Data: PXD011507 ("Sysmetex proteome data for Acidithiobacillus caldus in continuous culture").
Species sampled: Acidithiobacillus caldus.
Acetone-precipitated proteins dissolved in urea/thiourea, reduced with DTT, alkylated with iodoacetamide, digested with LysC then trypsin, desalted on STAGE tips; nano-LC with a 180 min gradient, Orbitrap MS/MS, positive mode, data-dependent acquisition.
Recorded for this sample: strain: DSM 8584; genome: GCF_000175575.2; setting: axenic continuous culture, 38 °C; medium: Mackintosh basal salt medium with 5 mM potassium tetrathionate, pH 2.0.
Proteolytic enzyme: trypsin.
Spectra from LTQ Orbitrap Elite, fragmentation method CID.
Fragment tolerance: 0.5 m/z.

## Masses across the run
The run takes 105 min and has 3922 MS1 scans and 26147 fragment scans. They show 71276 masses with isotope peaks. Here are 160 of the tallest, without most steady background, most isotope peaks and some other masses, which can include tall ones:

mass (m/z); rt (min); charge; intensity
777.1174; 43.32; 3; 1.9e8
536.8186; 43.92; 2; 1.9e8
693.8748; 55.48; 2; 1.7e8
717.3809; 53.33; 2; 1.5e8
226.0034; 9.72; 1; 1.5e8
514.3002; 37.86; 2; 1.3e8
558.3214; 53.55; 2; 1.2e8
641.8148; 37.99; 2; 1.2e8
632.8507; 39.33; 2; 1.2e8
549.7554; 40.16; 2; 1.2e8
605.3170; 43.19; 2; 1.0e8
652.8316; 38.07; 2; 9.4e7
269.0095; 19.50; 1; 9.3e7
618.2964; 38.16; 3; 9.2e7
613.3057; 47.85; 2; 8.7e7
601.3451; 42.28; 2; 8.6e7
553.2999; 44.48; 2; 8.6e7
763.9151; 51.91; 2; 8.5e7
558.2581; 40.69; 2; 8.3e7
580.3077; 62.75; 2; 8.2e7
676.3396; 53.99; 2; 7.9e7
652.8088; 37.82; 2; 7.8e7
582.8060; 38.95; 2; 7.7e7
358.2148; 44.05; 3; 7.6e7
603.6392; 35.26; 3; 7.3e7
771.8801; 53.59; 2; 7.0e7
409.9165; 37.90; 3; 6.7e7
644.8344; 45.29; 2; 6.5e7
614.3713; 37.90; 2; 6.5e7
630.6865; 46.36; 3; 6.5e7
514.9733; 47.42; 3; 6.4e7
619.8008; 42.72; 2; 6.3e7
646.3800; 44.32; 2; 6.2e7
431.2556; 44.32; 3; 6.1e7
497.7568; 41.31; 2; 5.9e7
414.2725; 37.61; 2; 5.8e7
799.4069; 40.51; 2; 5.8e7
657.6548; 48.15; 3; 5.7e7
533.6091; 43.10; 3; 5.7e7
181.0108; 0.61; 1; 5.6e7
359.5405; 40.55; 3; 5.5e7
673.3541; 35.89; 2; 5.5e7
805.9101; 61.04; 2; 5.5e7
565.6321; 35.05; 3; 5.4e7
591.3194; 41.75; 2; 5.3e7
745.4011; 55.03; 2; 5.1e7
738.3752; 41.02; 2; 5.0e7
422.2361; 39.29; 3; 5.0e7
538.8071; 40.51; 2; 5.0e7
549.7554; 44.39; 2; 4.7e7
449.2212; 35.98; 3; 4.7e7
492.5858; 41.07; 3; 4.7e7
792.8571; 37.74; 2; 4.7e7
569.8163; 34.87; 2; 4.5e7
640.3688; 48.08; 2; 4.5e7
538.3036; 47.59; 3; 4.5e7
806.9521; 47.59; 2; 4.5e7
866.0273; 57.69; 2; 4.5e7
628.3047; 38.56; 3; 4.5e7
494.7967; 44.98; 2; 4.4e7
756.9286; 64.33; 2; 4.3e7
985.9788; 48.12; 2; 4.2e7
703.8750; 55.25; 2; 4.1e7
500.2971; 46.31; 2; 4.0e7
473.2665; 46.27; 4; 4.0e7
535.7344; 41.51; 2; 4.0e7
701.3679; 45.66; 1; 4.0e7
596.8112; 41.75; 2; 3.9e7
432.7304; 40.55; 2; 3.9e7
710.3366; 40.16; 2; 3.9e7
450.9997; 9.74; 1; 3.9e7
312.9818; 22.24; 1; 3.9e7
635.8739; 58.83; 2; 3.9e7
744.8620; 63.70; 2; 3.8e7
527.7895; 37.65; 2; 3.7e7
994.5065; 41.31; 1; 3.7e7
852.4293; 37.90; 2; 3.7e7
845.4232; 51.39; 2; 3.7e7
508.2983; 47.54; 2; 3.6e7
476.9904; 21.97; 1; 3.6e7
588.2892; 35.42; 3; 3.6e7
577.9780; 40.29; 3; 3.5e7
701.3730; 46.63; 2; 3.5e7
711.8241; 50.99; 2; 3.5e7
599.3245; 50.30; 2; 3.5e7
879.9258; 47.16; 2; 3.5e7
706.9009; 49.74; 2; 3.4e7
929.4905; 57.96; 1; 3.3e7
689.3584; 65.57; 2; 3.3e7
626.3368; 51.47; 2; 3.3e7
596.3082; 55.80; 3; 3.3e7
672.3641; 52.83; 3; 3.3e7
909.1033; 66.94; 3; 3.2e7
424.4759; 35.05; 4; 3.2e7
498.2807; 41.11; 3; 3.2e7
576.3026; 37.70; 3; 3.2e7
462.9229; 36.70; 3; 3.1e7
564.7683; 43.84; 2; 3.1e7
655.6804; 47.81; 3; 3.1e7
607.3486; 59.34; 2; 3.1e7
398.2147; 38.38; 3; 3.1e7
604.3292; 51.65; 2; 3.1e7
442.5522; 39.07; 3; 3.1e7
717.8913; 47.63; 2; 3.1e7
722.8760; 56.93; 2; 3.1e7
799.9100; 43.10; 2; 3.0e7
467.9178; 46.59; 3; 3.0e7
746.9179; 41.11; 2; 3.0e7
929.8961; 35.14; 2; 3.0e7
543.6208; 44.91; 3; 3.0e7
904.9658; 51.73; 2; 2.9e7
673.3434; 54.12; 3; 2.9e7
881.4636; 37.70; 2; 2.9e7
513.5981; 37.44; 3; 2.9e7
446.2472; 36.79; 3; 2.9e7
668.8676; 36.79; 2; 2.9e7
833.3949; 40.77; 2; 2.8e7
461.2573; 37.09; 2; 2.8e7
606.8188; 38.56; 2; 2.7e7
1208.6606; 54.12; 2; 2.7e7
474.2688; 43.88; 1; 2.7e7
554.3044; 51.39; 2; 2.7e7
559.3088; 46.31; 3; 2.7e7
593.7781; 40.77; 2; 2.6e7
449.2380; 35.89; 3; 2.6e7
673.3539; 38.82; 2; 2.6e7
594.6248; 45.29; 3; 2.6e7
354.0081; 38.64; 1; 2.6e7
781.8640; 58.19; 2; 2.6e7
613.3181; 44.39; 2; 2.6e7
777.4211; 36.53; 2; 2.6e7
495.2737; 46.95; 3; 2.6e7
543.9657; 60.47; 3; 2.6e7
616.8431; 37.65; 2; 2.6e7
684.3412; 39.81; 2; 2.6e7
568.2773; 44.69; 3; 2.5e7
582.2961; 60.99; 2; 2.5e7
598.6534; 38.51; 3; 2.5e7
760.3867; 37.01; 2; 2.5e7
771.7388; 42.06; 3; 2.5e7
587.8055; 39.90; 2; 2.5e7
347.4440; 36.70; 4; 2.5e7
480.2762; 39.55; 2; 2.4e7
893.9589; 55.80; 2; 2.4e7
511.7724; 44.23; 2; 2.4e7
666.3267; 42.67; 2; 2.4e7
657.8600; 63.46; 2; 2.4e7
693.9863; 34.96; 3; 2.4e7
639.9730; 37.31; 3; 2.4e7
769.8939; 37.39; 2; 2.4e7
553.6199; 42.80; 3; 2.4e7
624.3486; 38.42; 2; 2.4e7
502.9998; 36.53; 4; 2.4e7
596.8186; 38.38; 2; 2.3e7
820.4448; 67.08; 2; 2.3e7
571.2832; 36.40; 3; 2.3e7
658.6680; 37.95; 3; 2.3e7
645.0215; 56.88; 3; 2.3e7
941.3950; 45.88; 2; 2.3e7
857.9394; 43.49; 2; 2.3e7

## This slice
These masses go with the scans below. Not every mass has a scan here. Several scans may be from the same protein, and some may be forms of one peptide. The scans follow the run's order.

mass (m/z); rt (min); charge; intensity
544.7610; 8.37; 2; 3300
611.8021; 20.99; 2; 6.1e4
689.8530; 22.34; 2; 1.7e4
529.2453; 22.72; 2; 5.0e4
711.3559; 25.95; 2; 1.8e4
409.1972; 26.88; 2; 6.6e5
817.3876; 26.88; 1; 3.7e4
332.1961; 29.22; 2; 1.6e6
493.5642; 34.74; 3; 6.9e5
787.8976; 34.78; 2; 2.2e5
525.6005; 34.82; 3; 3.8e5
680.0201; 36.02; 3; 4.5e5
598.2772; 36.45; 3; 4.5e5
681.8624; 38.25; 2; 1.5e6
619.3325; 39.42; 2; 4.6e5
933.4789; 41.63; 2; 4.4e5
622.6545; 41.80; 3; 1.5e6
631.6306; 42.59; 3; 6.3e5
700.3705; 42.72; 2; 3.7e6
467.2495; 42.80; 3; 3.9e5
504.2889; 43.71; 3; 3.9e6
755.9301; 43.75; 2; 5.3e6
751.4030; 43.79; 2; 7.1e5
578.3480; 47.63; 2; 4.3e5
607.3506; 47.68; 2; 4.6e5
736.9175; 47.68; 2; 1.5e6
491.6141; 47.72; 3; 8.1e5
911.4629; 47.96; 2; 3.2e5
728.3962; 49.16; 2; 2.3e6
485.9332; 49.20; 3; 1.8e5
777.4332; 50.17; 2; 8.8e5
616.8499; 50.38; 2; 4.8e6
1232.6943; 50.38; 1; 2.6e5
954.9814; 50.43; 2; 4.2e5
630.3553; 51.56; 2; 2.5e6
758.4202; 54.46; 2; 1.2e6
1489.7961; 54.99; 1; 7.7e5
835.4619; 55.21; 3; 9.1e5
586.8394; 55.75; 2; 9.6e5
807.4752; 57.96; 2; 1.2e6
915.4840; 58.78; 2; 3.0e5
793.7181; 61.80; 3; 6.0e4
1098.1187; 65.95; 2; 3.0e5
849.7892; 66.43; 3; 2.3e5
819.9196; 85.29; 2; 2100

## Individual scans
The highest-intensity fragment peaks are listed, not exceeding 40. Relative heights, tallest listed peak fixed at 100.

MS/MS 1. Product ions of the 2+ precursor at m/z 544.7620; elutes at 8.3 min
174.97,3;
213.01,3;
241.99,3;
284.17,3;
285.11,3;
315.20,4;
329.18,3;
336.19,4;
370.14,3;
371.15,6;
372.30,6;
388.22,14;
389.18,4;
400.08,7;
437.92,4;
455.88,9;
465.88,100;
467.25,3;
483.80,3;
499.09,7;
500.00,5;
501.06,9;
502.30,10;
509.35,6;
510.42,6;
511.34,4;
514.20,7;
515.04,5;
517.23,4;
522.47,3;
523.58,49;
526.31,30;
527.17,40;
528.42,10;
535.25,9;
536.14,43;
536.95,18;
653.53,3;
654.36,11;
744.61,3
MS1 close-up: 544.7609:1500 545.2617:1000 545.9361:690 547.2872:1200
Proposed sequence: no reliable match

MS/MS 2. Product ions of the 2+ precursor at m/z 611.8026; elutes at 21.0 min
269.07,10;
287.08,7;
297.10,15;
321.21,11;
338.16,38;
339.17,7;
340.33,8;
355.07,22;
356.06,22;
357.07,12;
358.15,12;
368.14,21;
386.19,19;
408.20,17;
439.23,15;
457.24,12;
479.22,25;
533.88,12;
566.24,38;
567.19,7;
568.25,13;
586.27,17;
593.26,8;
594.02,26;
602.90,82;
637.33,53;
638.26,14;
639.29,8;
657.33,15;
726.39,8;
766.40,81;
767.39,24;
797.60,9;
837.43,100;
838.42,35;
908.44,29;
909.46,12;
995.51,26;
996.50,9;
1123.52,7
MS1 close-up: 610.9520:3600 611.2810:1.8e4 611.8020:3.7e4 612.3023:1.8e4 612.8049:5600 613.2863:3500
Proposed sequence: VGASAAEASASSSK, probability 0.99
From: Metalloprotease PmbA (pmbA, A0A1E7YQQ0)
Marked peaks: y3 +SSK at 321.21, y4 +S at 408.20, y5 +A at 479.22, y6 +S at 566.24, y7 +A at 637.33, y8 +E at 766.40, y9 +A at 837.43, y10 +A at 908.44, y11 +S at 995.51, y12++ +A at 533.88, y13 +G at 1123.52, b5 at 386.19, b6 +A at 457.24, b7 +E at 586.27, b8 +A at 657.33, b4-H2O at 297.10, b5-H2O at 368.14, b6-H2O at 439.23, b7-H2O at 568.25, b9-H2O at 726.39, a4 at 287.08, a5 at 358.15, parent-H2O++ at 602.90, y6 M+1 at 567.19, y7 M+1 at 638.26, y8 M+1 at 767.39, y9 M+1 at 838.42, y10 M+1 at 909.46, y11 M+1 at 996.50

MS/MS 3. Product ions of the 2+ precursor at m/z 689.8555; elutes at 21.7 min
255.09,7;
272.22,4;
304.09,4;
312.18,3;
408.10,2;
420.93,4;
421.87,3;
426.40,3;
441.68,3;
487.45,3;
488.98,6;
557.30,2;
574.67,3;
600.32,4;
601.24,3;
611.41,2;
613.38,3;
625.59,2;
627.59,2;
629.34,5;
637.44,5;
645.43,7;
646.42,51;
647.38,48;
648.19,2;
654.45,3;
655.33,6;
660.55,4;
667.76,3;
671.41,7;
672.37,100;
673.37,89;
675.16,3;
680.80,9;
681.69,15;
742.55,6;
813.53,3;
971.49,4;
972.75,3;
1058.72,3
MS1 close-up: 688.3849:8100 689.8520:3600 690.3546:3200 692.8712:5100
Relative to scan 2, the neutral mass is about 156.11 Da heavier. Recurring here: scan 2's y7. Shifted by that mass: that scan's b6 to 613.38 (b7 here), b7 to 742.55 (b8 here), b8 to 813.53 (b9 here).
Proposed sequence: RVGASAAEASASSSK, probability 0.90
From: Metalloprotease PmbA (pmbA, A0A1E7YQQ0)
Marked peaks: y7 at 637.44, b7 at 613.38, b8 +E at 742.55, b9 +A at 813.53, b11 +SA at 971.49, b12 +S at 1058.72, parent-H2O++ at 680.80

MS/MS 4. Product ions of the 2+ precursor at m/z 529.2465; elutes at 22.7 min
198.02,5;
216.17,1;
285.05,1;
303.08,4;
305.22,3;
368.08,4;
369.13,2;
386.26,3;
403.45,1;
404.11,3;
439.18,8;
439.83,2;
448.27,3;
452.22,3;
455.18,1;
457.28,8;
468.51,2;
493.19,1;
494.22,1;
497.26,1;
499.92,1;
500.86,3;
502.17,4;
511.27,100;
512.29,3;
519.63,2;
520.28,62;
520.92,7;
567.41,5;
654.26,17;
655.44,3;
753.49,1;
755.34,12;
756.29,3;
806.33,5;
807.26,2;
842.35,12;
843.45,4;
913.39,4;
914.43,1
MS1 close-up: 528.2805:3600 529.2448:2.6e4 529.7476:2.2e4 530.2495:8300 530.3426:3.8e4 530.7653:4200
Proposed sequence: GSASTSDFSAK, probability 0.99
From: Metalloprotease PmbA (pmbA, A0A1E7YQQ0)
Marked peaks: y3 +SAK at 305.22, y4 +F at 452.22, y6 +SD at 654.26, y7 +T at 755.34, y8 +S at 842.35, y9 +A at 913.39, y9++ at 457.28, y10++ +S at 500.86, b4 at 303.08, b5 +T at 404.11, b3-H2O at 198.02, b4-H2O at 285.05, b5-H2O at 386.26, parent-H2O++ at 520.28, y6 M+1 at 655.44, y7 M+1 at 756.29, y8 M+1 at 843.45, y9 M+1 at 914.43

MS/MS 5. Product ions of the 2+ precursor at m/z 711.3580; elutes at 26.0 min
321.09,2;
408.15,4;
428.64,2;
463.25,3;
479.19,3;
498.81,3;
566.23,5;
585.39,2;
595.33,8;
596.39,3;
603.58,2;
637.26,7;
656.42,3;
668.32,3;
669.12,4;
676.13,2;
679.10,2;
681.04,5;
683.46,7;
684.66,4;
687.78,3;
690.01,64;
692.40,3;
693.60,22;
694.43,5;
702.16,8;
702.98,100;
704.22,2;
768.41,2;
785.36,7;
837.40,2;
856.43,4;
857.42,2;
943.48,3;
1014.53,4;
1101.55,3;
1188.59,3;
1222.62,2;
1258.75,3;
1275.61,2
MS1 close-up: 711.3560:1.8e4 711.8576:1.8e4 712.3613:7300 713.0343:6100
Against scan 3, this peptide measures about 43.00 Da heavier. Recurring here: that scan's y7. Shifted by that mass: scan 3's b7 to 656.42, b8 to 785.36, b9 to 856.43, b11 to 1014.53, b12 to 1101.55.
Proposed sequence: [Carbamyl]-RVGASAAEASASSSK, probability 0.80; or something else, probability 0.20
From: Metalloprotease PmbA (pmbA, A0A1E7YQQ0), if the peptide is right
Marked peaks: y3 +SSK at 321.09, y4 +S at 408.15, y5 +A at 479.19, y6 +S at 566.23, y7 +A at 637.26, y9 +AE at 837.40, y14 at 1222.62, b6 at 585.39, b7 +A at 656.42, b8 +E at 785.36, b9 +A at 856.43, b10 +S at 943.48, b11 +A at 1014.53, b12 +S at 1101.55, b13 +S at 1188.59, b14 +S at 1275.61, b8-NH3 at 768.41, b9 M+1 at 857.42

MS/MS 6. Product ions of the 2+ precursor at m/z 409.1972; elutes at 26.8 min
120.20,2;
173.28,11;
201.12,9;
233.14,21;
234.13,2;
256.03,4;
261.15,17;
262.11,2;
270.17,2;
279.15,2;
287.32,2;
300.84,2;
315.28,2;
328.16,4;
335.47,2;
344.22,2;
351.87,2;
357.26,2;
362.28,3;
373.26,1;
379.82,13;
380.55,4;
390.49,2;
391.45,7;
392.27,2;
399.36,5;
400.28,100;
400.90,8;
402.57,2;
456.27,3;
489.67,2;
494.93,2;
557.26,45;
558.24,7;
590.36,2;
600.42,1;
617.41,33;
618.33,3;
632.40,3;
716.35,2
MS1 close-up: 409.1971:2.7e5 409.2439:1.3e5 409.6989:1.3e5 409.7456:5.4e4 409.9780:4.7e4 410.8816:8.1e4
Proposed sequence: FLTQGDH, probability 0.90
From: CBS domain-containing protein (BAE30_15765, A0A1E7YRX3)
Marked peaks: y3 +GDH at 328.16, y4 +Q at 456.27, y5 +T at 557.26, b2 +FL at 261.15, b3 +T at 362.28, y5-H2O++ at 270.17, a2 at 233.14, parent-H2O++ at 400.28, y5 M+1 at 558.24

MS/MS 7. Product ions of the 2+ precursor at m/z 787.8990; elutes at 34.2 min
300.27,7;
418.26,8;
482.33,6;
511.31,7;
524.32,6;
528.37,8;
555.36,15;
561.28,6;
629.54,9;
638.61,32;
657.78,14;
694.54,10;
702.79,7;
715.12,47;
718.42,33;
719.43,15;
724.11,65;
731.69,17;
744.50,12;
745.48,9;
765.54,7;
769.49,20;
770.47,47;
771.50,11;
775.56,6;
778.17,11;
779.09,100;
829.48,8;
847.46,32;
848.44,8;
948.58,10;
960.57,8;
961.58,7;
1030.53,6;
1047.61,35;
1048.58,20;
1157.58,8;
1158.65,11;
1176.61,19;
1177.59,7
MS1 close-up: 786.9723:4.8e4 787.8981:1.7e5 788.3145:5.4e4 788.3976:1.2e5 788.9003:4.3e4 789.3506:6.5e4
Proposed sequence: LGEVESIEYHRDK, probability 0.99
From: Metalloprotease PmbA (pmbA, A0A1E7YQQ0)
Marked peaks: y3 +RDK at 418.26, y4 +H at 555.36, y5 +Y at 718.42, y6 +E at 847.46, y7 +I at 960.57, y8 +S at 1047.61, y8++ at 524.32, y9 +E at 1176.61, y10++ +V at 638.61, y11++ +E at 702.79, y12++ +G at 731.69, b3 +LGE at 300.27, b5 +VE at 528.37, b10 at 1157.58, b12++ +RD at 715.12, y8-NH3 at 1030.53, y9-H2O at 1158.65, y10-H2O++ at 629.54, b5-NH3 at 511.31, parent-H2O++ at 779.09, y5 M+1 at 719.43, y6 M+1 at 848.44, y8 M+1 at 1048.58, y9 M+1 at 1177.59

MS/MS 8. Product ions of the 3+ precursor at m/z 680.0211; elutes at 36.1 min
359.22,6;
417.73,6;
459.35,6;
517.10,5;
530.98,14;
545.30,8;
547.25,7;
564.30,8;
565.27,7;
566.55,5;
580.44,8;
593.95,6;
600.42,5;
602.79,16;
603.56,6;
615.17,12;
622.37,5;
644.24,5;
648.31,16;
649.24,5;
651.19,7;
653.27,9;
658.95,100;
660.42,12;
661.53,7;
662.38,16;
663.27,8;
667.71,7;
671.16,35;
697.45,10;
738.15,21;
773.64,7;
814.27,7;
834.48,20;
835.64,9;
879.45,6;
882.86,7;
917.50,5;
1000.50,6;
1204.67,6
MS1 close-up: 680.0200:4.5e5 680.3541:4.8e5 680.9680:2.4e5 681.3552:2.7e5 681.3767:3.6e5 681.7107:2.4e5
Proposed sequence: RVPAATTHPEVSIDAAM[Oxidation]QK, probability 0.90
From: CBS domain-containing protein (BAE30_15765, A0A1E7YRX3)
Marked peaks: y5 at 564.30, y8 +SID at 879.45, y11 +PEV at 1204.67, y11++ at 602.79, y12++ +H at 671.16, b7 at 697.45, b8 +H at 834.48, b8++ at 417.73, b10++ +PE at 530.98, b11++ +V at 580.44, b14++ +SID at 738.15, b15++ +A at 773.64, y5-NH3 at 547.25, y10-H2O++ at 545.30, y11-H2O++ at 593.95, y6-NH3 or y12-H2O++ at 662.38, b8 M+1 at 835.64

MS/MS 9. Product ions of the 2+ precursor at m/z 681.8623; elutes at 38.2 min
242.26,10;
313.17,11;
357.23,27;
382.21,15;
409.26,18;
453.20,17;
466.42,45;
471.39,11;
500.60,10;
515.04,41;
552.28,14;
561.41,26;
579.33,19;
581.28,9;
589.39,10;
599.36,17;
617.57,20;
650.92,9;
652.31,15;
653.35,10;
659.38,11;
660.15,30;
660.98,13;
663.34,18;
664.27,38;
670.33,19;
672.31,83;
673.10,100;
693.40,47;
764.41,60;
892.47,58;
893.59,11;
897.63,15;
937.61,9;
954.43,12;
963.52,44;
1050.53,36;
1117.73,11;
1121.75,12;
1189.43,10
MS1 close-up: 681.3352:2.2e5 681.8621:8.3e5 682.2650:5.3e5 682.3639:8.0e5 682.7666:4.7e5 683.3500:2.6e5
Proposed sequence: AGIASAQANLGYAR, probability 0.99
From: Efflux transporter periplasmic adaptor subunit (BAE27_14425, A0A1E7YJA6)
Marked peaks: y3 +YAR at 409.26, y4 +G at 466.42, y5 +L at 579.33, y6 +N at 693.40, y7 +A at 764.41, y8 +Q at 892.47, y9 +A at 963.52, y10 +S at 1050.53, b3 +AGI at 242.26, b4 +A at 313.17, b6 +SA at 471.39, b7 +Q at 599.36, b8 +A at 670.33, b10 +NL at 897.63, b11 +G at 954.43, y11-H2O++ at 552.28, b5-H2O at 382.21, b6-H2O at 453.20, b7-H2O at 581.28, b8-H2O at 652.31, y11++ or y5-H2O at 561.41, parent-H2O++ at 673.10, y8 M+1 at 893.59

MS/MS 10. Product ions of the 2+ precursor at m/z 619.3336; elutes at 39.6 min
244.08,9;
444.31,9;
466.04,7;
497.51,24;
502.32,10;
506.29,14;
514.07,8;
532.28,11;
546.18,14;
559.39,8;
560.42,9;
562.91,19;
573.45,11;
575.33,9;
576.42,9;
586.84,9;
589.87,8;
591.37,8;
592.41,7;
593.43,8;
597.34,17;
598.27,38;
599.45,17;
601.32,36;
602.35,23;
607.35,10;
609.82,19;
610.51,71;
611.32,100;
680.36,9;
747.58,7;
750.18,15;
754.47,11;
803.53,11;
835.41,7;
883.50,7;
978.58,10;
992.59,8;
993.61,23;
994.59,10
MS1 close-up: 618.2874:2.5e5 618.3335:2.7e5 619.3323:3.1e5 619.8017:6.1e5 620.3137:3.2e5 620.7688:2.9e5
Proposed sequence: SSFLQDSLGKR, probability 0.55; or RSSFLQDSLGK, probability 0.10; or something else, probability 0.35
From: Metalloprotease PmbA (pmbA, A0A1E7YQQ0), if the peptide is right
Marked peaks under the best match: y5 at 560.42, y7 +QD at 803.53, b5-NH3 at 546.18, y9++ or b10++ at 532.28, parent-H2O++ at 610.51

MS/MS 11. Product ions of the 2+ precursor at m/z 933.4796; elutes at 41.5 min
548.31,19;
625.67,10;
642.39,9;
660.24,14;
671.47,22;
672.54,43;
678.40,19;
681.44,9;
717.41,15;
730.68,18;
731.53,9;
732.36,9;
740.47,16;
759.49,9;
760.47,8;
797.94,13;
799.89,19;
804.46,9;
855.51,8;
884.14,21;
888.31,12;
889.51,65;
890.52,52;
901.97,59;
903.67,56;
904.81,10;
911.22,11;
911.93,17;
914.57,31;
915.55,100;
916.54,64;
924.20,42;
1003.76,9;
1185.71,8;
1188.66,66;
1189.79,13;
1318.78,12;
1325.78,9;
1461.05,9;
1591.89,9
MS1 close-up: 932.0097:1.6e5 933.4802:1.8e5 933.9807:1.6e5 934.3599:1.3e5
Proposed sequence: VPAATTHPEVSIDAAMQK, probability 0.99
From: CBS domain-containing protein (BAE30_15765, A0A1E7YRX3)
Marked peaks: y5 at 548.31, y11 at 1188.66, y12 +H at 1325.78, y15++ +ATT at 799.89, y17++ +PA at 884.14, b7 at 678.40, b10 +PEV at 1003.76, b13 +SID at 1318.78, b16 +AAM at 1591.89, y7-NH3 at 759.49, b12-H2O at 1185.71, parent-H2O++ at 924.20, y11 M+1 at 1189.79

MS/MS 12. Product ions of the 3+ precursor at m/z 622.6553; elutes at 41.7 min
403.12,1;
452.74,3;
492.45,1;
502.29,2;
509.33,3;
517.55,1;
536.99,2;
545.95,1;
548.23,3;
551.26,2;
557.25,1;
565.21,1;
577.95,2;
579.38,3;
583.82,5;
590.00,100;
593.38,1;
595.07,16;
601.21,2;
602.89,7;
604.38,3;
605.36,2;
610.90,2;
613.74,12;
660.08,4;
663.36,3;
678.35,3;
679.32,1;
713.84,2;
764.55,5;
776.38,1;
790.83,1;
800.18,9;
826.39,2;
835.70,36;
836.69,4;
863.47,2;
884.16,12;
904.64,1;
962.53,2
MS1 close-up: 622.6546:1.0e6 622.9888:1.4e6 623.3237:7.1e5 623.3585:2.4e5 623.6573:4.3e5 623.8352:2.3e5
Same neutral mass as scan 11, at another charge and at about the same time. Shared peaks include scan 11's b7, y5, y15++ and y17++.
Proposed sequence: VPAATTHPEVSIDAAMQK, probability 0.99
From: CBS domain-containing protein (BAE30_15765, A0A1E7YRX3)
Marked peaks: y5 at 548.23, y11++ at 595.07, y14++ +TTH at 764.55, y15++ +A at 800.18, y16++ +A at 835.70, y17++ +P at 884.16, y17+++ at 590.00, b7 at 678.35, b9++ +PE at 452.74, b10++ +V at 502.29, b13++ +SID at 660.08, b7 M+1 at 679.32

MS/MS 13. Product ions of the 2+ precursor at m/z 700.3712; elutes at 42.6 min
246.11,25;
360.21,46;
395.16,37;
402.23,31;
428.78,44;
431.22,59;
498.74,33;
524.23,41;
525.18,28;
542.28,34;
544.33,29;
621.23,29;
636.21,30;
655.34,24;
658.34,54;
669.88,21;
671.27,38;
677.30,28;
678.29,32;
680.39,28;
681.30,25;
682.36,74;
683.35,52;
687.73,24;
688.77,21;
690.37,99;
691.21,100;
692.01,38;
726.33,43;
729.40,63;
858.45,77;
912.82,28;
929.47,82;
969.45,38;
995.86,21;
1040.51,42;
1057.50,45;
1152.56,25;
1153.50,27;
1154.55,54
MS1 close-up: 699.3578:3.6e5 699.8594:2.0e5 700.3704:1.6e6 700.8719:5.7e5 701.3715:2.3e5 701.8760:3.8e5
Proposed sequence: ASLAQAEANLANAR, probability 0.99
From: Efflux transporter periplasmic adaptor subunit (BAE27_14425, A0A1E7YJA6)
Marked peaks: y2 +AR at 246.11, y3 +N at 360.21, y4 +A at 431.22, y5 +L at 544.33, y6 +N at 658.34, y7 +A at 729.40, y8 +E at 858.45, y9 +A at 929.47, y10 +Q at 1057.50, y12++ +LA at 621.23, b6 at 542.28, b7 +E at 671.27, b10 +ANL at 969.45, b11 +A at 1040.51, b12 +N at 1154.55, b6-H2O at 524.23, parent-H2O++ at 691.21

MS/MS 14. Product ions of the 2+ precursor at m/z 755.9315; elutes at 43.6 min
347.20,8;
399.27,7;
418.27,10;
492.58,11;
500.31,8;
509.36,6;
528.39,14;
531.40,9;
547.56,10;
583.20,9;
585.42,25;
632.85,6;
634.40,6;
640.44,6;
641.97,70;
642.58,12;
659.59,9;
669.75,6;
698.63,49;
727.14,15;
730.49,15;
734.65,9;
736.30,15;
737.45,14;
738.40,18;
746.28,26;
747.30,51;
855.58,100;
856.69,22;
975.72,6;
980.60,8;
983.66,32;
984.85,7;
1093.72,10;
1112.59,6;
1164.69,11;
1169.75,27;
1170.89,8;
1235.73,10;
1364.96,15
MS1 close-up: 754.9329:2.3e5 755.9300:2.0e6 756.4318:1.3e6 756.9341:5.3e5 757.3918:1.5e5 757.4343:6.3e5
Proposed sequence: DILGEKPVQIAAEK, probability 0.99
From: CBS domain-containing protein (BAE30_15765, A0A1E7YRX3)
Marked peaks: y3 +AEK at 347.20, y4 +A at 418.27, y5 +I at 531.40, y6 +Q at 659.59, y8 +PV at 855.58, y9 +K at 983.66, y9++ at 492.58, y10 +E at 1112.59, y11 +G at 1169.75, y11++ at 585.42, y12++ +L at 641.97, y13++ +I at 698.63, b4 at 399.27, b5 +E at 528.39, b9 at 980.60, b10 +I at 1093.72, b10++ at 547.56, b11 +A at 1164.69, b11++ at 583.20, b12 +A at 1235.73, b13 +E at 1364.96, y12-H2O++ at 632.85, a5 at 500.31, parent-H2O++ at 747.30, y8 M+1 at 856.69, y9 M+1 at 984.85, y11 M+1 at 1170.89

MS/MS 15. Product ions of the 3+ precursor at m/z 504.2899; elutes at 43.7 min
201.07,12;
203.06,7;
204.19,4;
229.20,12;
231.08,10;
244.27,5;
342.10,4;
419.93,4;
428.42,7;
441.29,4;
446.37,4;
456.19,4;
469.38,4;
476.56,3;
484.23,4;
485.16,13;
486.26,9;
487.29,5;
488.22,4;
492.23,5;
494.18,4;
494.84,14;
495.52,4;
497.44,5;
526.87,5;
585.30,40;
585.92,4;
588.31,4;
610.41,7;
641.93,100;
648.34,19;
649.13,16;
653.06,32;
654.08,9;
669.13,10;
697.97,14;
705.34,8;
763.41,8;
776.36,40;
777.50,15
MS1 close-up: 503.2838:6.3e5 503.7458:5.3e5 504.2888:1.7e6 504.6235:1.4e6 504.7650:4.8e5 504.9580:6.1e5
Same neutral mass as scan 14, in a different charge state and at about the same time. Recurring here: scan 14's y9++, y11++ and y12++.
Proposed sequence: DILGEKPVQIAAEK, probability 0.90
From: CBS domain-containing protein (BAE30_15765, A0A1E7YRX3)
Marked peaks: y9++ at 492.23, y11++ +GE at 585.30, y12++ +L at 641.93, b2 +DI at 229.20, b3 +L at 342.10, a2 at 201.07

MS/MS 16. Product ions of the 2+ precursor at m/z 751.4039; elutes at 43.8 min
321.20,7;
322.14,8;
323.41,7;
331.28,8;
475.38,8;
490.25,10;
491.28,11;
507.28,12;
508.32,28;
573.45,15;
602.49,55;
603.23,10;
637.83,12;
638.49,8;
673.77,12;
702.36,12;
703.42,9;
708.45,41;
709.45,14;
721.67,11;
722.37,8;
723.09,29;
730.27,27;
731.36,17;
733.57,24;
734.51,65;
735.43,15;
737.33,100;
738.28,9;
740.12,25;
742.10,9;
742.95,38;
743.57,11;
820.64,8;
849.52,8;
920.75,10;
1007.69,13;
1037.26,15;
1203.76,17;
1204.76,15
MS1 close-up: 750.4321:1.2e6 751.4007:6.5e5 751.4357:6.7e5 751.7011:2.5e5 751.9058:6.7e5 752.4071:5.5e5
Proposed sequence: VGAAPVSAFGAVHYR, probability 0.99
From: DNA ligase (ligA, A0A1E7YJA7)
Marked peaks: y3 +HYR at 475.38, y6 +GAV at 702.36, y7 +F at 849.52, y8 +A at 920.75, y9 +S at 1007.69, y11 +PV at 1203.76, y11++ at 602.49, y13++ +AA at 673.77, y2-NH3 at 321.20, y11 M+1 at 1204.76

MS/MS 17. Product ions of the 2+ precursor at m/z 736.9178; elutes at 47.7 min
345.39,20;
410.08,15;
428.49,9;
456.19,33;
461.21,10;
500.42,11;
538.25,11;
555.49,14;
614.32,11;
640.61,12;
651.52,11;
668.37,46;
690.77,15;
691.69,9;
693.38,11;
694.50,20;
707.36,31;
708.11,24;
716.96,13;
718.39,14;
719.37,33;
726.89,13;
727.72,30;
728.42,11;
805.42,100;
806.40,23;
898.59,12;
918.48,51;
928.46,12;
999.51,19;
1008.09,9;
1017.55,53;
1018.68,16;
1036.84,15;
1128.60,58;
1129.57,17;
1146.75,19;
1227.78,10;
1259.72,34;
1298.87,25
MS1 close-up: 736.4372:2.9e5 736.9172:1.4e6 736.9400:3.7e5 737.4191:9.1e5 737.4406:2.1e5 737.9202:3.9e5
Proposed sequence: GRIEVLPYAEVAR, probability 0.99
From: CBS domain-containing protein (BAE30_15765, A0A1E7YRX3)
Marked peaks: y7 at 805.42, y8 +L at 918.48, y9 +V at 1017.55, y10 +E at 1146.75, y11 +I at 1259.72, b4 at 456.19, b6 +VL at 668.37, b8 +PY at 928.46, b9 +A at 999.51, b10 +E at 1128.60, b11 +V at 1227.78, b11++ at 614.32, b5-NH3 at 538.25, b9++ or y9-H2O++ at 500.42, parent-H2O++ at 727.72, y7 M+1 at 806.40, y9 M+1 at 1018.68

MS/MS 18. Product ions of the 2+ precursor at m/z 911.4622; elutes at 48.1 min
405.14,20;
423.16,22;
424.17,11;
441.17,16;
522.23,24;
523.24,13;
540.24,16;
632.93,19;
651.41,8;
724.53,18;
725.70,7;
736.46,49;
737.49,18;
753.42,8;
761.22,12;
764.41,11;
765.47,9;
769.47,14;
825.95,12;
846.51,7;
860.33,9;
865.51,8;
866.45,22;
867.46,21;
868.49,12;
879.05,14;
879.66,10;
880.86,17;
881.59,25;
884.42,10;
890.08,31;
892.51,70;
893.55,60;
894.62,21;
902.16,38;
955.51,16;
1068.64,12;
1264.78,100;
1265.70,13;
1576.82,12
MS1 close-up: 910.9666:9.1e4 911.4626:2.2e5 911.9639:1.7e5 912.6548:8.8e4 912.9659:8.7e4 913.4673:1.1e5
Proposed sequence: [Carbamyl]-QGETVPVLADGHTIDAR, probability 0.40; or something else, probability 0.60
From: Efflux transporter periplasmic adaptor subunit (BAE27_14425, A0A1E7YJA6), if the peptide is right
Marked peaks: y7 at 769.47, y8 +D at 884.42, y9 +A at 955.51, y10 +L at 1068.64, y12 +PV at 1264.78, y12++ at 632.93, y16++ at 825.95, b15 at 1576.82, y8-H2O at 866.45, b4-H2O at 441.17, b5-H2O at 540.24, b7-H2O at 736.46, parent-H2O++ at 902.16, y12 M+1 at 1265.70

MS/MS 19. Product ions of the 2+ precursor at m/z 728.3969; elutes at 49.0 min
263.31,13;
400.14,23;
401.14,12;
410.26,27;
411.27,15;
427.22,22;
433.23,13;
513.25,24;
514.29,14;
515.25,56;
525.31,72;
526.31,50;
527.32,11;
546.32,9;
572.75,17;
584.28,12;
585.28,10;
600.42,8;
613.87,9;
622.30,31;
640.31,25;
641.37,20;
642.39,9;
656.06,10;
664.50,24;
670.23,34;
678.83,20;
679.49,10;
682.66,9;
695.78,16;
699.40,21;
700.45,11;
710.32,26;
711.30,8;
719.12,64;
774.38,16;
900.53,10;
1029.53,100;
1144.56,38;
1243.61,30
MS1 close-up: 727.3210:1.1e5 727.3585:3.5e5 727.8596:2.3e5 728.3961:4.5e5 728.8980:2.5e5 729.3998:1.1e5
Proposed sequence: IVVDPSADLINGSR, probability 0.90
From: Efflux transporter periplasmic adaptor subunit (BAE27_14425, A0A1E7YJA6)
Marked peaks: y4 at 433.23, y5 +I at 546.32, y7 +DL at 774.38, y10 +PSA at 1029.53, y10++ at 515.25, y11 +D at 1144.56, y11++ at 572.75, y12 +V at 1243.61, y12++ at 622.30, b4 at 427.22, b4-NH3 at 410.26, parent-H2O++ at 719.12

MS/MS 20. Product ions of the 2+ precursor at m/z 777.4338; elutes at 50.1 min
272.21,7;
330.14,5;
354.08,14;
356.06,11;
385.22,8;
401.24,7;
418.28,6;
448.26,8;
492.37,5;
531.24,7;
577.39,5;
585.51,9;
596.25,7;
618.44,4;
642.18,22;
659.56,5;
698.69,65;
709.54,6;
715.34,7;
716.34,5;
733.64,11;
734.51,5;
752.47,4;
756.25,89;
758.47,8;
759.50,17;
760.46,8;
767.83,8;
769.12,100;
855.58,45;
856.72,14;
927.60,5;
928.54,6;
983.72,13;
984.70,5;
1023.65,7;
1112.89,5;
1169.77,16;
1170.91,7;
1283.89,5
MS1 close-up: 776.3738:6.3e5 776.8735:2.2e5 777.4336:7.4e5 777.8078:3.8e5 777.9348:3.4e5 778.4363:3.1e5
Against scan 14, this peptide measures about 43.00 Da heavier. The peaks in common include scan 14's y6, y8, y9, y9++, y11, y11++, y12++ and y13++. Shifted by that mass: scan 14's b9 to 1023.65.
Proposed sequence: [Carbamyl]-DILGEKPVQIAAEK, probability 0.85; or something else, probability 0.15
From: CBS domain-containing protein (BAE30_15765, A0A1E7YRX3)
Marked peaks: y4 at 418.28, y6 +QI at 659.56, y7 +V at 758.47, y8 +P at 855.58, y9 +K at 983.72, y9++ at 492.37, y11 +GE at 1169.77, y11++ at 585.51, y12++ +L at 642.18, y13++ +I at 698.69, b2 +[Carbamyl]-DI at 272.21, b3 +L at 385.22, b9 at 1023.65, y4-NH3 at 401.24, y8 M+1 at 856.72, y9 M+1 at 984.70, y11 M+1 at 1170.91

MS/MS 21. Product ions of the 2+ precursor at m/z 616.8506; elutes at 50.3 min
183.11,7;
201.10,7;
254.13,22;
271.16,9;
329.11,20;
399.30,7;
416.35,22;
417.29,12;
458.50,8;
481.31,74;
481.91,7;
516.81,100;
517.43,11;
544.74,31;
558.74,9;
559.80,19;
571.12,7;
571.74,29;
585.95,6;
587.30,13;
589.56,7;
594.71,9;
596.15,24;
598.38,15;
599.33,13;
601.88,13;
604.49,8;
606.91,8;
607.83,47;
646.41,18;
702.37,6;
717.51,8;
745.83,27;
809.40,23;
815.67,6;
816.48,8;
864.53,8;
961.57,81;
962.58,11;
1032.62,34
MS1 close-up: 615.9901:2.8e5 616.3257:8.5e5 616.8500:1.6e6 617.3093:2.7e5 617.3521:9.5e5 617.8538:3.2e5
Proposed sequence: VTAPFAGVITEK, probability 0.99
From: Efflux transporter periplasmic adaptor subunit (BAE27_14425, A0A1E7YJA6)
Marked peaks: y5 at 589.56, y6 +G at 646.41, y7 +A at 717.51, y8 +F at 864.53, y9 +P at 961.57, y9++ at 481.31, y10 +A at 1032.62, y10++ at 516.81, b2 +VT at 201.10, b6 at 587.30, b2-H2O at 183.11, b3-H2O at 254.13, parent-H2O++ at 607.83, y9 M+1 at 962.58

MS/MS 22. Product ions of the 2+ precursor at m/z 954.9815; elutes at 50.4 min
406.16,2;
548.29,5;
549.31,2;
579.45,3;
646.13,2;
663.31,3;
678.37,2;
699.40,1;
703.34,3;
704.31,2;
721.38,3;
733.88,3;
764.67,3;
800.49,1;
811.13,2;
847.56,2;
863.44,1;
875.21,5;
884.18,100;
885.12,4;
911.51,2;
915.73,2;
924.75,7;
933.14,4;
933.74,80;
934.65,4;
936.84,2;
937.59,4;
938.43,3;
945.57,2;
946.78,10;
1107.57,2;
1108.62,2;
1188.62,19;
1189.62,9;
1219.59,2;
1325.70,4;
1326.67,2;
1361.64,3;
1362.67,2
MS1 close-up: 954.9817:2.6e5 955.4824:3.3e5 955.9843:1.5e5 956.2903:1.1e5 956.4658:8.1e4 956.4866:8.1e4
Proposed sequence: [Carbamyl]-VPAATTHPEVSIDAAMQK, probability 0.40; or something else, probability 0.60
From: CBS domain-containing protein (BAE30_15765, A0A1E7YRX3), if the peptide is right
Marked peaks: y5 at 548.29, y6 +D at 663.31, y8 +SI at 863.44, y11 +PEV at 1188.62, y12 +H at 1325.70, y14++ +TT at 764.67, y17++ +PAA at 884.18, b7 at 721.38, b13 at 1361.64, b7-H2O at 703.34, parent-NH3++ at 946.78, y5 M+1 at 549.31, b7-H2O M+1 at 704.31, y11 M+1 at 1189.62, y12 M+1 at 1326.67, b13 M+1 at 1362.67

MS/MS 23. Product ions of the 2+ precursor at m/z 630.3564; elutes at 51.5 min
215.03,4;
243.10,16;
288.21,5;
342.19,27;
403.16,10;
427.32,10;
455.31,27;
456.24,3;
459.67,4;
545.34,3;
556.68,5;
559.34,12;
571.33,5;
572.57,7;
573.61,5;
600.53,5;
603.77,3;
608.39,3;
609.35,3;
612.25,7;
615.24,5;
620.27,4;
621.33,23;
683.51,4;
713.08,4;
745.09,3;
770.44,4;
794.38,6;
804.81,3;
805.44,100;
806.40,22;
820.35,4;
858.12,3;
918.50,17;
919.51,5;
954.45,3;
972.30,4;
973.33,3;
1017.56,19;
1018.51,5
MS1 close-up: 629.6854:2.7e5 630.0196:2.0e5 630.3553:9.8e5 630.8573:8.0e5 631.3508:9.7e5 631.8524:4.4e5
Relative to scan 17, this peptide measures about 213.12 Da lighter. Shared peaks include that scan's y7, y8 and y9. Moved by the same mass: that scan's b4 to 243.10 (b2 here), b6 to 455.31 (b4 here).
Proposed sequence: IEVLPYAEVAR, probability 0.99
From: CBS domain-containing protein (BAE30_15765, A0A1E7YRX3)
Marked peaks: y5 at 545.34, y7 +PY at 805.44, y7++ at 403.16, y8 +L at 918.50, y9 +V at 1017.56, b2 +IE at 243.10, b3 +V at 342.19, b4 +L at 455.31, a2 at 215.03, a4 at 427.32, parent-H2O++ at 621.33, y7 M+1 at 806.40, y8 M+1 at 919.51, y9 M+1 at 1018.51

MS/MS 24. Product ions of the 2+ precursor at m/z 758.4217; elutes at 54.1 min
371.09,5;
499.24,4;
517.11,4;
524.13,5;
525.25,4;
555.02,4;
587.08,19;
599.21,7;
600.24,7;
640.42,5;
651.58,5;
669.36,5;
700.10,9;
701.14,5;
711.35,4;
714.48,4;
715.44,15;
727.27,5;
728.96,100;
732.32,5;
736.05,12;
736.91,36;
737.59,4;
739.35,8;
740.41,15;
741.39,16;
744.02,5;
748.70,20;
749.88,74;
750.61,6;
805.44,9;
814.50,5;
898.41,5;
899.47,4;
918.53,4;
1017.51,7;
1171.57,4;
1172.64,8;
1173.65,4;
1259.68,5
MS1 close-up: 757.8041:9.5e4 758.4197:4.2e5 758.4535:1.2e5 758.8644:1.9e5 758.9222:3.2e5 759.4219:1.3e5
Proposed sequence: [Carbamyl]-GRIEVLPYAEVAR, probability 0.35; or something else, probability 0.65
From: CBS domain-containing protein (BAE30_15765, A0A1E7YRX3), if the peptide is right
Marked peaks: y7 at 805.44, y8 +L at 918.53, y9 +V at 1017.51, y11 +IE at 1259.68, b4 at 499.24, b6 +VL at 711.35, b10 at 1171.57, parent-H2O++ at 749.88

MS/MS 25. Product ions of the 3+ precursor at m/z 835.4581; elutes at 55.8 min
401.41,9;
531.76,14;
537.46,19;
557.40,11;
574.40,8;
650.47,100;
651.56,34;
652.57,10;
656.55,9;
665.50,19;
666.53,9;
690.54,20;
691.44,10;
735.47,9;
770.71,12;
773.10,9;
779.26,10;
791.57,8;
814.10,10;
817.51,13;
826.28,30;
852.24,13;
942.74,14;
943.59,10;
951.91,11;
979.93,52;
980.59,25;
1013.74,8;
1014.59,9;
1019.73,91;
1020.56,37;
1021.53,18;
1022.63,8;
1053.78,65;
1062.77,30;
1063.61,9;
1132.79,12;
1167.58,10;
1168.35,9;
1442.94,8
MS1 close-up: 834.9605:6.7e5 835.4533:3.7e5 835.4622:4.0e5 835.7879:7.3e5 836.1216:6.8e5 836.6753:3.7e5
Proposed sequence: VAEVFGAQELERLPGQQAIGHVR, probability 0.90
From: Amidophosphoribosyltransferase (purF, A0A1E7YS22)
Marked peaks: y10 at 1062.77, y10++ at 531.76, y15++ at 852.24, y17++ +AQ at 951.91, y18++ +G at 979.93, y19++ +F at 1053.78, y21++ +EV at 1167.58, b12++ at 665.50, b14++ +LP at 770.71, y17-H2O++ at 942.74, y10 M+1 at 1063.61

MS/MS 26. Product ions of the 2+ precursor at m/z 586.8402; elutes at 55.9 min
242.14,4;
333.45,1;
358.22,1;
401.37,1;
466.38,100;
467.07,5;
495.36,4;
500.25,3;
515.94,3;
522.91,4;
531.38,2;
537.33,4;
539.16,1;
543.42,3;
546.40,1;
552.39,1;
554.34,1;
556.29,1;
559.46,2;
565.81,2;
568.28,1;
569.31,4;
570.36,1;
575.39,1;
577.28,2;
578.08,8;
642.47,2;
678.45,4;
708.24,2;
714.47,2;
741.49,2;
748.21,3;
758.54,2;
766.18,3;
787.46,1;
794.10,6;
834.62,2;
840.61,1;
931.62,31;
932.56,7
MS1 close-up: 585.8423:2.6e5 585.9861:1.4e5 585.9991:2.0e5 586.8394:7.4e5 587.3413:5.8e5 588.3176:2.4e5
Proposed sequence: AGIPGVFVVDAK, probability 0.99
From: Efflux transporter periplasmic adaptor subunit (BAE27_14425, A0A1E7YJA6)
Marked peaks: y5 at 531.38, y6 +F at 678.45, y8 +GV at 834.62, y9 +P at 931.62, y9++ at 466.38, y10++ +I at 522.91, b3 +AGI at 242.14, b6 +PGV at 495.36, b7 +F at 642.47, b8 +V at 741.49, b9 +V at 840.61, parent-H2O++ at 578.08, y9 M+1 at 932.56

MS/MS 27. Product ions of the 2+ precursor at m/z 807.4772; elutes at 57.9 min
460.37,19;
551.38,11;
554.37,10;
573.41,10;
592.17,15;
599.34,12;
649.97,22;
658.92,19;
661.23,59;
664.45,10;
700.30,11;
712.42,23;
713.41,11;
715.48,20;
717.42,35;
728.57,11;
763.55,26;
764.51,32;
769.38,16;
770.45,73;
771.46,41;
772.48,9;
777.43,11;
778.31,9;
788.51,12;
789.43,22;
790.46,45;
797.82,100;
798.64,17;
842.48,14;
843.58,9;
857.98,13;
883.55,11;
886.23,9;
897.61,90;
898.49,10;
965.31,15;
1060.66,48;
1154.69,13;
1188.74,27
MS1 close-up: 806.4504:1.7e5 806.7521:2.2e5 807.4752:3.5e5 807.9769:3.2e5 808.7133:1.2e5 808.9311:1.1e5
Proposed sequence: ALIQQYPQVIAITR, probability 0.99
From: serine-type D-Ala-D-Ala carboxypeptidase (BAE27_09595, A0A1E7YLJ9)
Marked peaks: y4 at 460.37, y5 +I at 573.41, y8 +PQV at 897.61, y9 +Y at 1060.66, y10 +Q at 1188.74, y11++ +Q at 658.92, y12++ +I at 715.48, b5 at 554.37, b6 +Y at 717.42, b10 at 1154.69, y8 M+1 at 898.49

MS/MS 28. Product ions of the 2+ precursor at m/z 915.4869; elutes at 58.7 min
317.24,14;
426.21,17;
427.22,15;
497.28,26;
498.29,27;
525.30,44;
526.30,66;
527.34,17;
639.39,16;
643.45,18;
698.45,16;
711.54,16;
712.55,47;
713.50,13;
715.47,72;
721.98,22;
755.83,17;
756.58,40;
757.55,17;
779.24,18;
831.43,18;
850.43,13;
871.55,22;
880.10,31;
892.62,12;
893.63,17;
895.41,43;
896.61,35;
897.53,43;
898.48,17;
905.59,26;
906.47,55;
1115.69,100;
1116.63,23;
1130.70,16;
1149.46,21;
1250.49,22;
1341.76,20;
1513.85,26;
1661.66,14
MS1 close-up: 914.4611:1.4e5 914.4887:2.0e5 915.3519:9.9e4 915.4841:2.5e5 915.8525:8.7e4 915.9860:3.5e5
Proposed sequence: SWNPVLFRDPSVDGLK, probability 0.80; or something else, probability 0.20
From: serine-type D-Ala-D-Ala carboxypeptidase (BAE27_09595, A0A1E7YLJ9), if the peptide is right
Marked peaks: y3 +GLK at 317.24, y7 at 715.47, y13++ at 721.98, y14++ +N at 779.24, b9 at 1115.69, b13 at 1513.85, y7-NH3 at 698.45, parent-H2O++ at 906.47, b9 M+1 at 1116.63

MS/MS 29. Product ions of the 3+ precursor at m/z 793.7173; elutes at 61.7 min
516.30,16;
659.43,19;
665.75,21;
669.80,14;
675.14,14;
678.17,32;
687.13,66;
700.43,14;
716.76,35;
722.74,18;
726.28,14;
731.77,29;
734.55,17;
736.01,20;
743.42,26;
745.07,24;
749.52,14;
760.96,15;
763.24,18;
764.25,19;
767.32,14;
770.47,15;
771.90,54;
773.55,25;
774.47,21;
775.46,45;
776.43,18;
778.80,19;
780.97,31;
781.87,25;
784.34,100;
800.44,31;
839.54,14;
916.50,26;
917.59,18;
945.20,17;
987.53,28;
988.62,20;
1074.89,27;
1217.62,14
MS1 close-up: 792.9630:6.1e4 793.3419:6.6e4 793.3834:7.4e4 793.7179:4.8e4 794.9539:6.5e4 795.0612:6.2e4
Proposed sequence: unassigned

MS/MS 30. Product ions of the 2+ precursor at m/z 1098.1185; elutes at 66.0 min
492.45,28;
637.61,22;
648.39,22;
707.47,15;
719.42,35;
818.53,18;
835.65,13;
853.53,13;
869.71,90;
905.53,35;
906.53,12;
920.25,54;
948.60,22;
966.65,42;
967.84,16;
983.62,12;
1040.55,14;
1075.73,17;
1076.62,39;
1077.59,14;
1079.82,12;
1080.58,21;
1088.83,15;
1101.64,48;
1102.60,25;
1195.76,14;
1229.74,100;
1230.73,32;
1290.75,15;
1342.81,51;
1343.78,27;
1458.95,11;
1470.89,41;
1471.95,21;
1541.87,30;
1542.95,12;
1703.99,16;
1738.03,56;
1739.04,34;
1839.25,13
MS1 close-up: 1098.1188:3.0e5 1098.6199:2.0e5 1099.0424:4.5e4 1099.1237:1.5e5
Proposed sequence: TGVVTPVAQLQPVSVAGVMVSR, probability 0.99
From: DNA ligase (ligA, A0A1E7YJA7)
Marked peaks: y4 at 492.45, y6 +GV at 648.39, y7 +A at 719.42, y8 +V at 818.53, y9 +S at 905.53, y11 +PV at 1101.64, y12 +Q at 1229.74, y13 +L at 1342.81, y14 +Q at 1470.89, y15 +A at 1541.87, y17 +PV at 1738.03, y17++ at 869.71, y18 +T at 1839.25, y18++ at 920.25, b9 at 853.53, b10 +L at 966.65, b13 +QPV at 1290.75, b18 at 1703.99, b8-H2O at 707.47, b9-H2O at 835.65, b10-H2O at 948.60, b11-H2O at 1076.62, b15-H2O at 1458.95, y9 M+1 at 906.53, b10 M+1 at 967.84, b11-H2O M+1 at 1077.59, y11 M+1 at 1102.60, y12 M+1 at 1230.73, y13 M+1 at 1343.78, y14 M+1 at 1471.95, y15 M+1 at 1542.95, y17 M+1 at 1739.04

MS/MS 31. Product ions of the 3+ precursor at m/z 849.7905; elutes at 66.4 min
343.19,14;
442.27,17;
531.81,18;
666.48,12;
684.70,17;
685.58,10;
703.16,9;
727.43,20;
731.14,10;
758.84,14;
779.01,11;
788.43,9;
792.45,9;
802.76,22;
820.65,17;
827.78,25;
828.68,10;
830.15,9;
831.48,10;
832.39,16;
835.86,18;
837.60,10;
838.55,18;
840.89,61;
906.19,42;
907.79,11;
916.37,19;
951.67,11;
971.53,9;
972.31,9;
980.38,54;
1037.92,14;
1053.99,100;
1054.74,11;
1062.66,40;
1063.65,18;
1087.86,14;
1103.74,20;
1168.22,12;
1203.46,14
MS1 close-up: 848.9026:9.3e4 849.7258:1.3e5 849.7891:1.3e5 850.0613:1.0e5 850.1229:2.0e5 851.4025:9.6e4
Proposed sequence: [Carbamyl]-VAEVFGAQELERLPGQQAIGHVR, probability 0.40; or something else, probability 0.60
From: Amidophosphoribosyltransferase (purF, A0A1E7YS22), if the peptide is right
Marked peaks: y10 at 1062.66, y10++ at 531.81, y12++ +RL at 666.48, y13++ +E at 731.14, y16++ +QEL at 916.37, y17++ +A at 951.67, y18++ +G at 980.38, y19++ +F at 1053.99, y22++ +AEV at 1203.46, y22+++ at 802.76, b3 +[Carbamyl]-VAE at 343.19, b4 +V at 442.27, b15++ at 820.65, y10 M+1 at 1063.65

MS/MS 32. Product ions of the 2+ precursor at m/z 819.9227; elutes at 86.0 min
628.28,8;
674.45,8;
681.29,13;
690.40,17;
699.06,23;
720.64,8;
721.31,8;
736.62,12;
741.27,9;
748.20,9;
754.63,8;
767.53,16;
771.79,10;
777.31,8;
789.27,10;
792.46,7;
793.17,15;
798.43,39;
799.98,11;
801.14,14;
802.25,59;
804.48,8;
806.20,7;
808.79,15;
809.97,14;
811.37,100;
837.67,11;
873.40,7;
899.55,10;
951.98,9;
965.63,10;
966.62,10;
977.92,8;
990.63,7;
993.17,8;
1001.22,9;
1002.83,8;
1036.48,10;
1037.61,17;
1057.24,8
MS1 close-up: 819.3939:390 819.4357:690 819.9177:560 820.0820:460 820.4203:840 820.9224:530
Proposed sequence: IETTGTAQTFAELEK, probability 0.90
From: CBS domain-containing protein (BAE30_15765, A0A1E7YRX3)
Marked peaks: y6 at 736.62, y7 +T at 837.67, y8 +Q at 965.63, y9 +A at 1036.48, y13++ at 699.06, b7 at 674.45, b8 +Q at 802.25, parent-H2O++ at 811.37

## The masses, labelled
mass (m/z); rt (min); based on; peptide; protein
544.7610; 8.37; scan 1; unknown; -
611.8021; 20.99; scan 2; VGASAAEASASSSK; pmbA
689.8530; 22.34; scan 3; RVGASAAEASASSSK; pmbA
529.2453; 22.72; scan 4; GSASTSDFSAK; pmbA
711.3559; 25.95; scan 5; [Carbamyl]-RVGASAAEASASSSK (uncertain); pmbA, if the peptide is right
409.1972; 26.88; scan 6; FLTQGDH; CBS domain-containing protein (A0A1E7YRX3)
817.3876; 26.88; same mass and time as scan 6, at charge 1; FLTQGDH; CBS domain-containing protein (A0A1E7YRX3)
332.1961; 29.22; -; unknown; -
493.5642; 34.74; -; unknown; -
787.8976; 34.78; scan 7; LGEVESIEYHRDK; pmbA
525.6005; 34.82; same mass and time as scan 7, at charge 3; LGEVESIEYHRDK; pmbA
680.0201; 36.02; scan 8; RVPAATTHPEVSIDAAM[Oxidation]QK; CBS domain-containing protein (A0A1E7YRX3)
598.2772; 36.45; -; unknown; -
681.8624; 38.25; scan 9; AGIASAQANLGYAR; Efflux transporter periplasmic adaptor subunit (A0A1E7YJA6)
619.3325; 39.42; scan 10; SSFLQDSLGKR (uncertain); pmbA, if the peptide is right
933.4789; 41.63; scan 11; VPAATTHPEVSIDAAMQK; CBS domain-containing protein (A0A1E7YRX3)
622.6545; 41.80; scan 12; VPAATTHPEVSIDAAMQK; CBS domain-containing protein (A0A1E7YRX3)
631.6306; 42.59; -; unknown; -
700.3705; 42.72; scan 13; ASLAQAEANLANAR; Efflux transporter periplasmic adaptor subunit (A0A1E7YJA6)
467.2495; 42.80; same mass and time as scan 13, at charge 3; ASLAQAEANLANAR; Efflux transporter periplasmic adaptor subunit (A0A1E7YJA6)
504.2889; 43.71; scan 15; DILGEKPVQIAAEK; CBS domain-containing protein (A0A1E7YRX3)
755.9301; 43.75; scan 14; DILGEKPVQIAAEK; CBS domain-containing protein (A0A1E7YRX3)
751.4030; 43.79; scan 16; VGAAPVSAFGAVHYR; ligA
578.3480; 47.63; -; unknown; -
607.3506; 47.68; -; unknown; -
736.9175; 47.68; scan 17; GRIEVLPYAEVAR; CBS domain-containing protein (A0A1E7YRX3)
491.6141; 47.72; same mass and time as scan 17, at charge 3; GRIEVLPYAEVAR; CBS domain-containing protein (A0A1E7YRX3)
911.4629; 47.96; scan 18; [Carbamyl]-QGETVPVLADGHTIDAR (only a guess); Efflux transporter periplasmic adaptor subunit (A0A1E7YJA6), if the peptide is right
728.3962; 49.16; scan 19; IVVDPSADLINGSR; Efflux transporter periplasmic adaptor subunit (A0A1E7YJA6)
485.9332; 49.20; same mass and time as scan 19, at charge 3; IVVDPSADLINGSR; Efflux transporter periplasmic adaptor subunit (A0A1E7YJA6)
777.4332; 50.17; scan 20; [Carbamyl]-DILGEKPVQIAAEK; CBS domain-containing protein (A0A1E7YRX3)
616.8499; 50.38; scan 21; VTAPFAGVITEK; Efflux transporter periplasmic adaptor subunit (A0A1E7YJA6)
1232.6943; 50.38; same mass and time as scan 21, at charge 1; VTAPFAGVITEK; Efflux transporter periplasmic adaptor subunit (A0A1E7YJA6)
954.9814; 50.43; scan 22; [Carbamyl]-VPAATTHPEVSIDAAMQK (only a guess); CBS domain-containing protein (A0A1E7YRX3), if the peptide is right
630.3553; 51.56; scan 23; IEVLPYAEVAR; CBS domain-containing protein (A0A1E7YRX3)
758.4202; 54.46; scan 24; [Carbamyl]-GRIEVLPYAEVAR (only a guess); CBS domain-containing protein (A0A1E7YRX3), if the peptide is right
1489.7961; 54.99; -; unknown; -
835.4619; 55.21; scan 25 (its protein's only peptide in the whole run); VAEVFGAQELERLPGQQAIGHVR; purF (rests on one peptide)
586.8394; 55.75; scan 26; AGIPGVFVVDAK; Efflux transporter periplasmic adaptor subunit (A0A1E7YJA6)
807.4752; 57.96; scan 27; ALIQQYPQVIAITR; serine-type D-Ala-D-Ala carboxypeptidase (A0A1E7YLJ9)
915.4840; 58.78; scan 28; SWNPVLFRDPSVDGLK (uncertain); serine-type D-Ala-D-Ala carboxypeptidase (A0A1E7YLJ9), if the peptide is right
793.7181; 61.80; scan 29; unknown; -
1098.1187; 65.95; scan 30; TGVVTPVAQLQPVSVAGVMVSR; ligA
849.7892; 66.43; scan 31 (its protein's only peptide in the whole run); [Carbamyl]-VAEVFGAQELERLPGQQAIGHVR (only a guess); purF, if the peptide is right (rests on one peptide)
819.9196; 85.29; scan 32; IETTGTAQTFAELEK; CBS domain-containing protein (A0A1E7YRX3)

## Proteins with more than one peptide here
- Scans 2, 3, 4 and 7: 4 peptides of Metalloprotease PmbA (pmbA, A0A1E7YQQ0). These scans cover residues 27-41, 49-61 and 74-84 of its 447 residues. Scans 5 and 10 may belong here too.
- Scans 6, 8, 11, 12, 14, 15, 17, 20, 23 and 32: 7 peptides of CBS domain-containing protein (BAE30_15765, A0A1E7YRX3). These scans cover residues 44-62, 88-101, 118-130 and 176-197 of its 197 residues. Scans 22 and 24 may belong here too.
- Scans 9, 13, 19, 21 and 26: 5 peptides of Efflux transporter periplasmic adaptor subunit (BAE27_14425, A0A1E7YJA6). These scans cover residues 110-123, 162-187, 298-309 and 339-352 of its 361 residues. Scan 18 may belong here too.
- Scans 16 and 30: 2 peptides of DNA ligase (ligA, A0A1E7YJA7). These scans cover residues 50-64 and 321-342 of its 659 residues.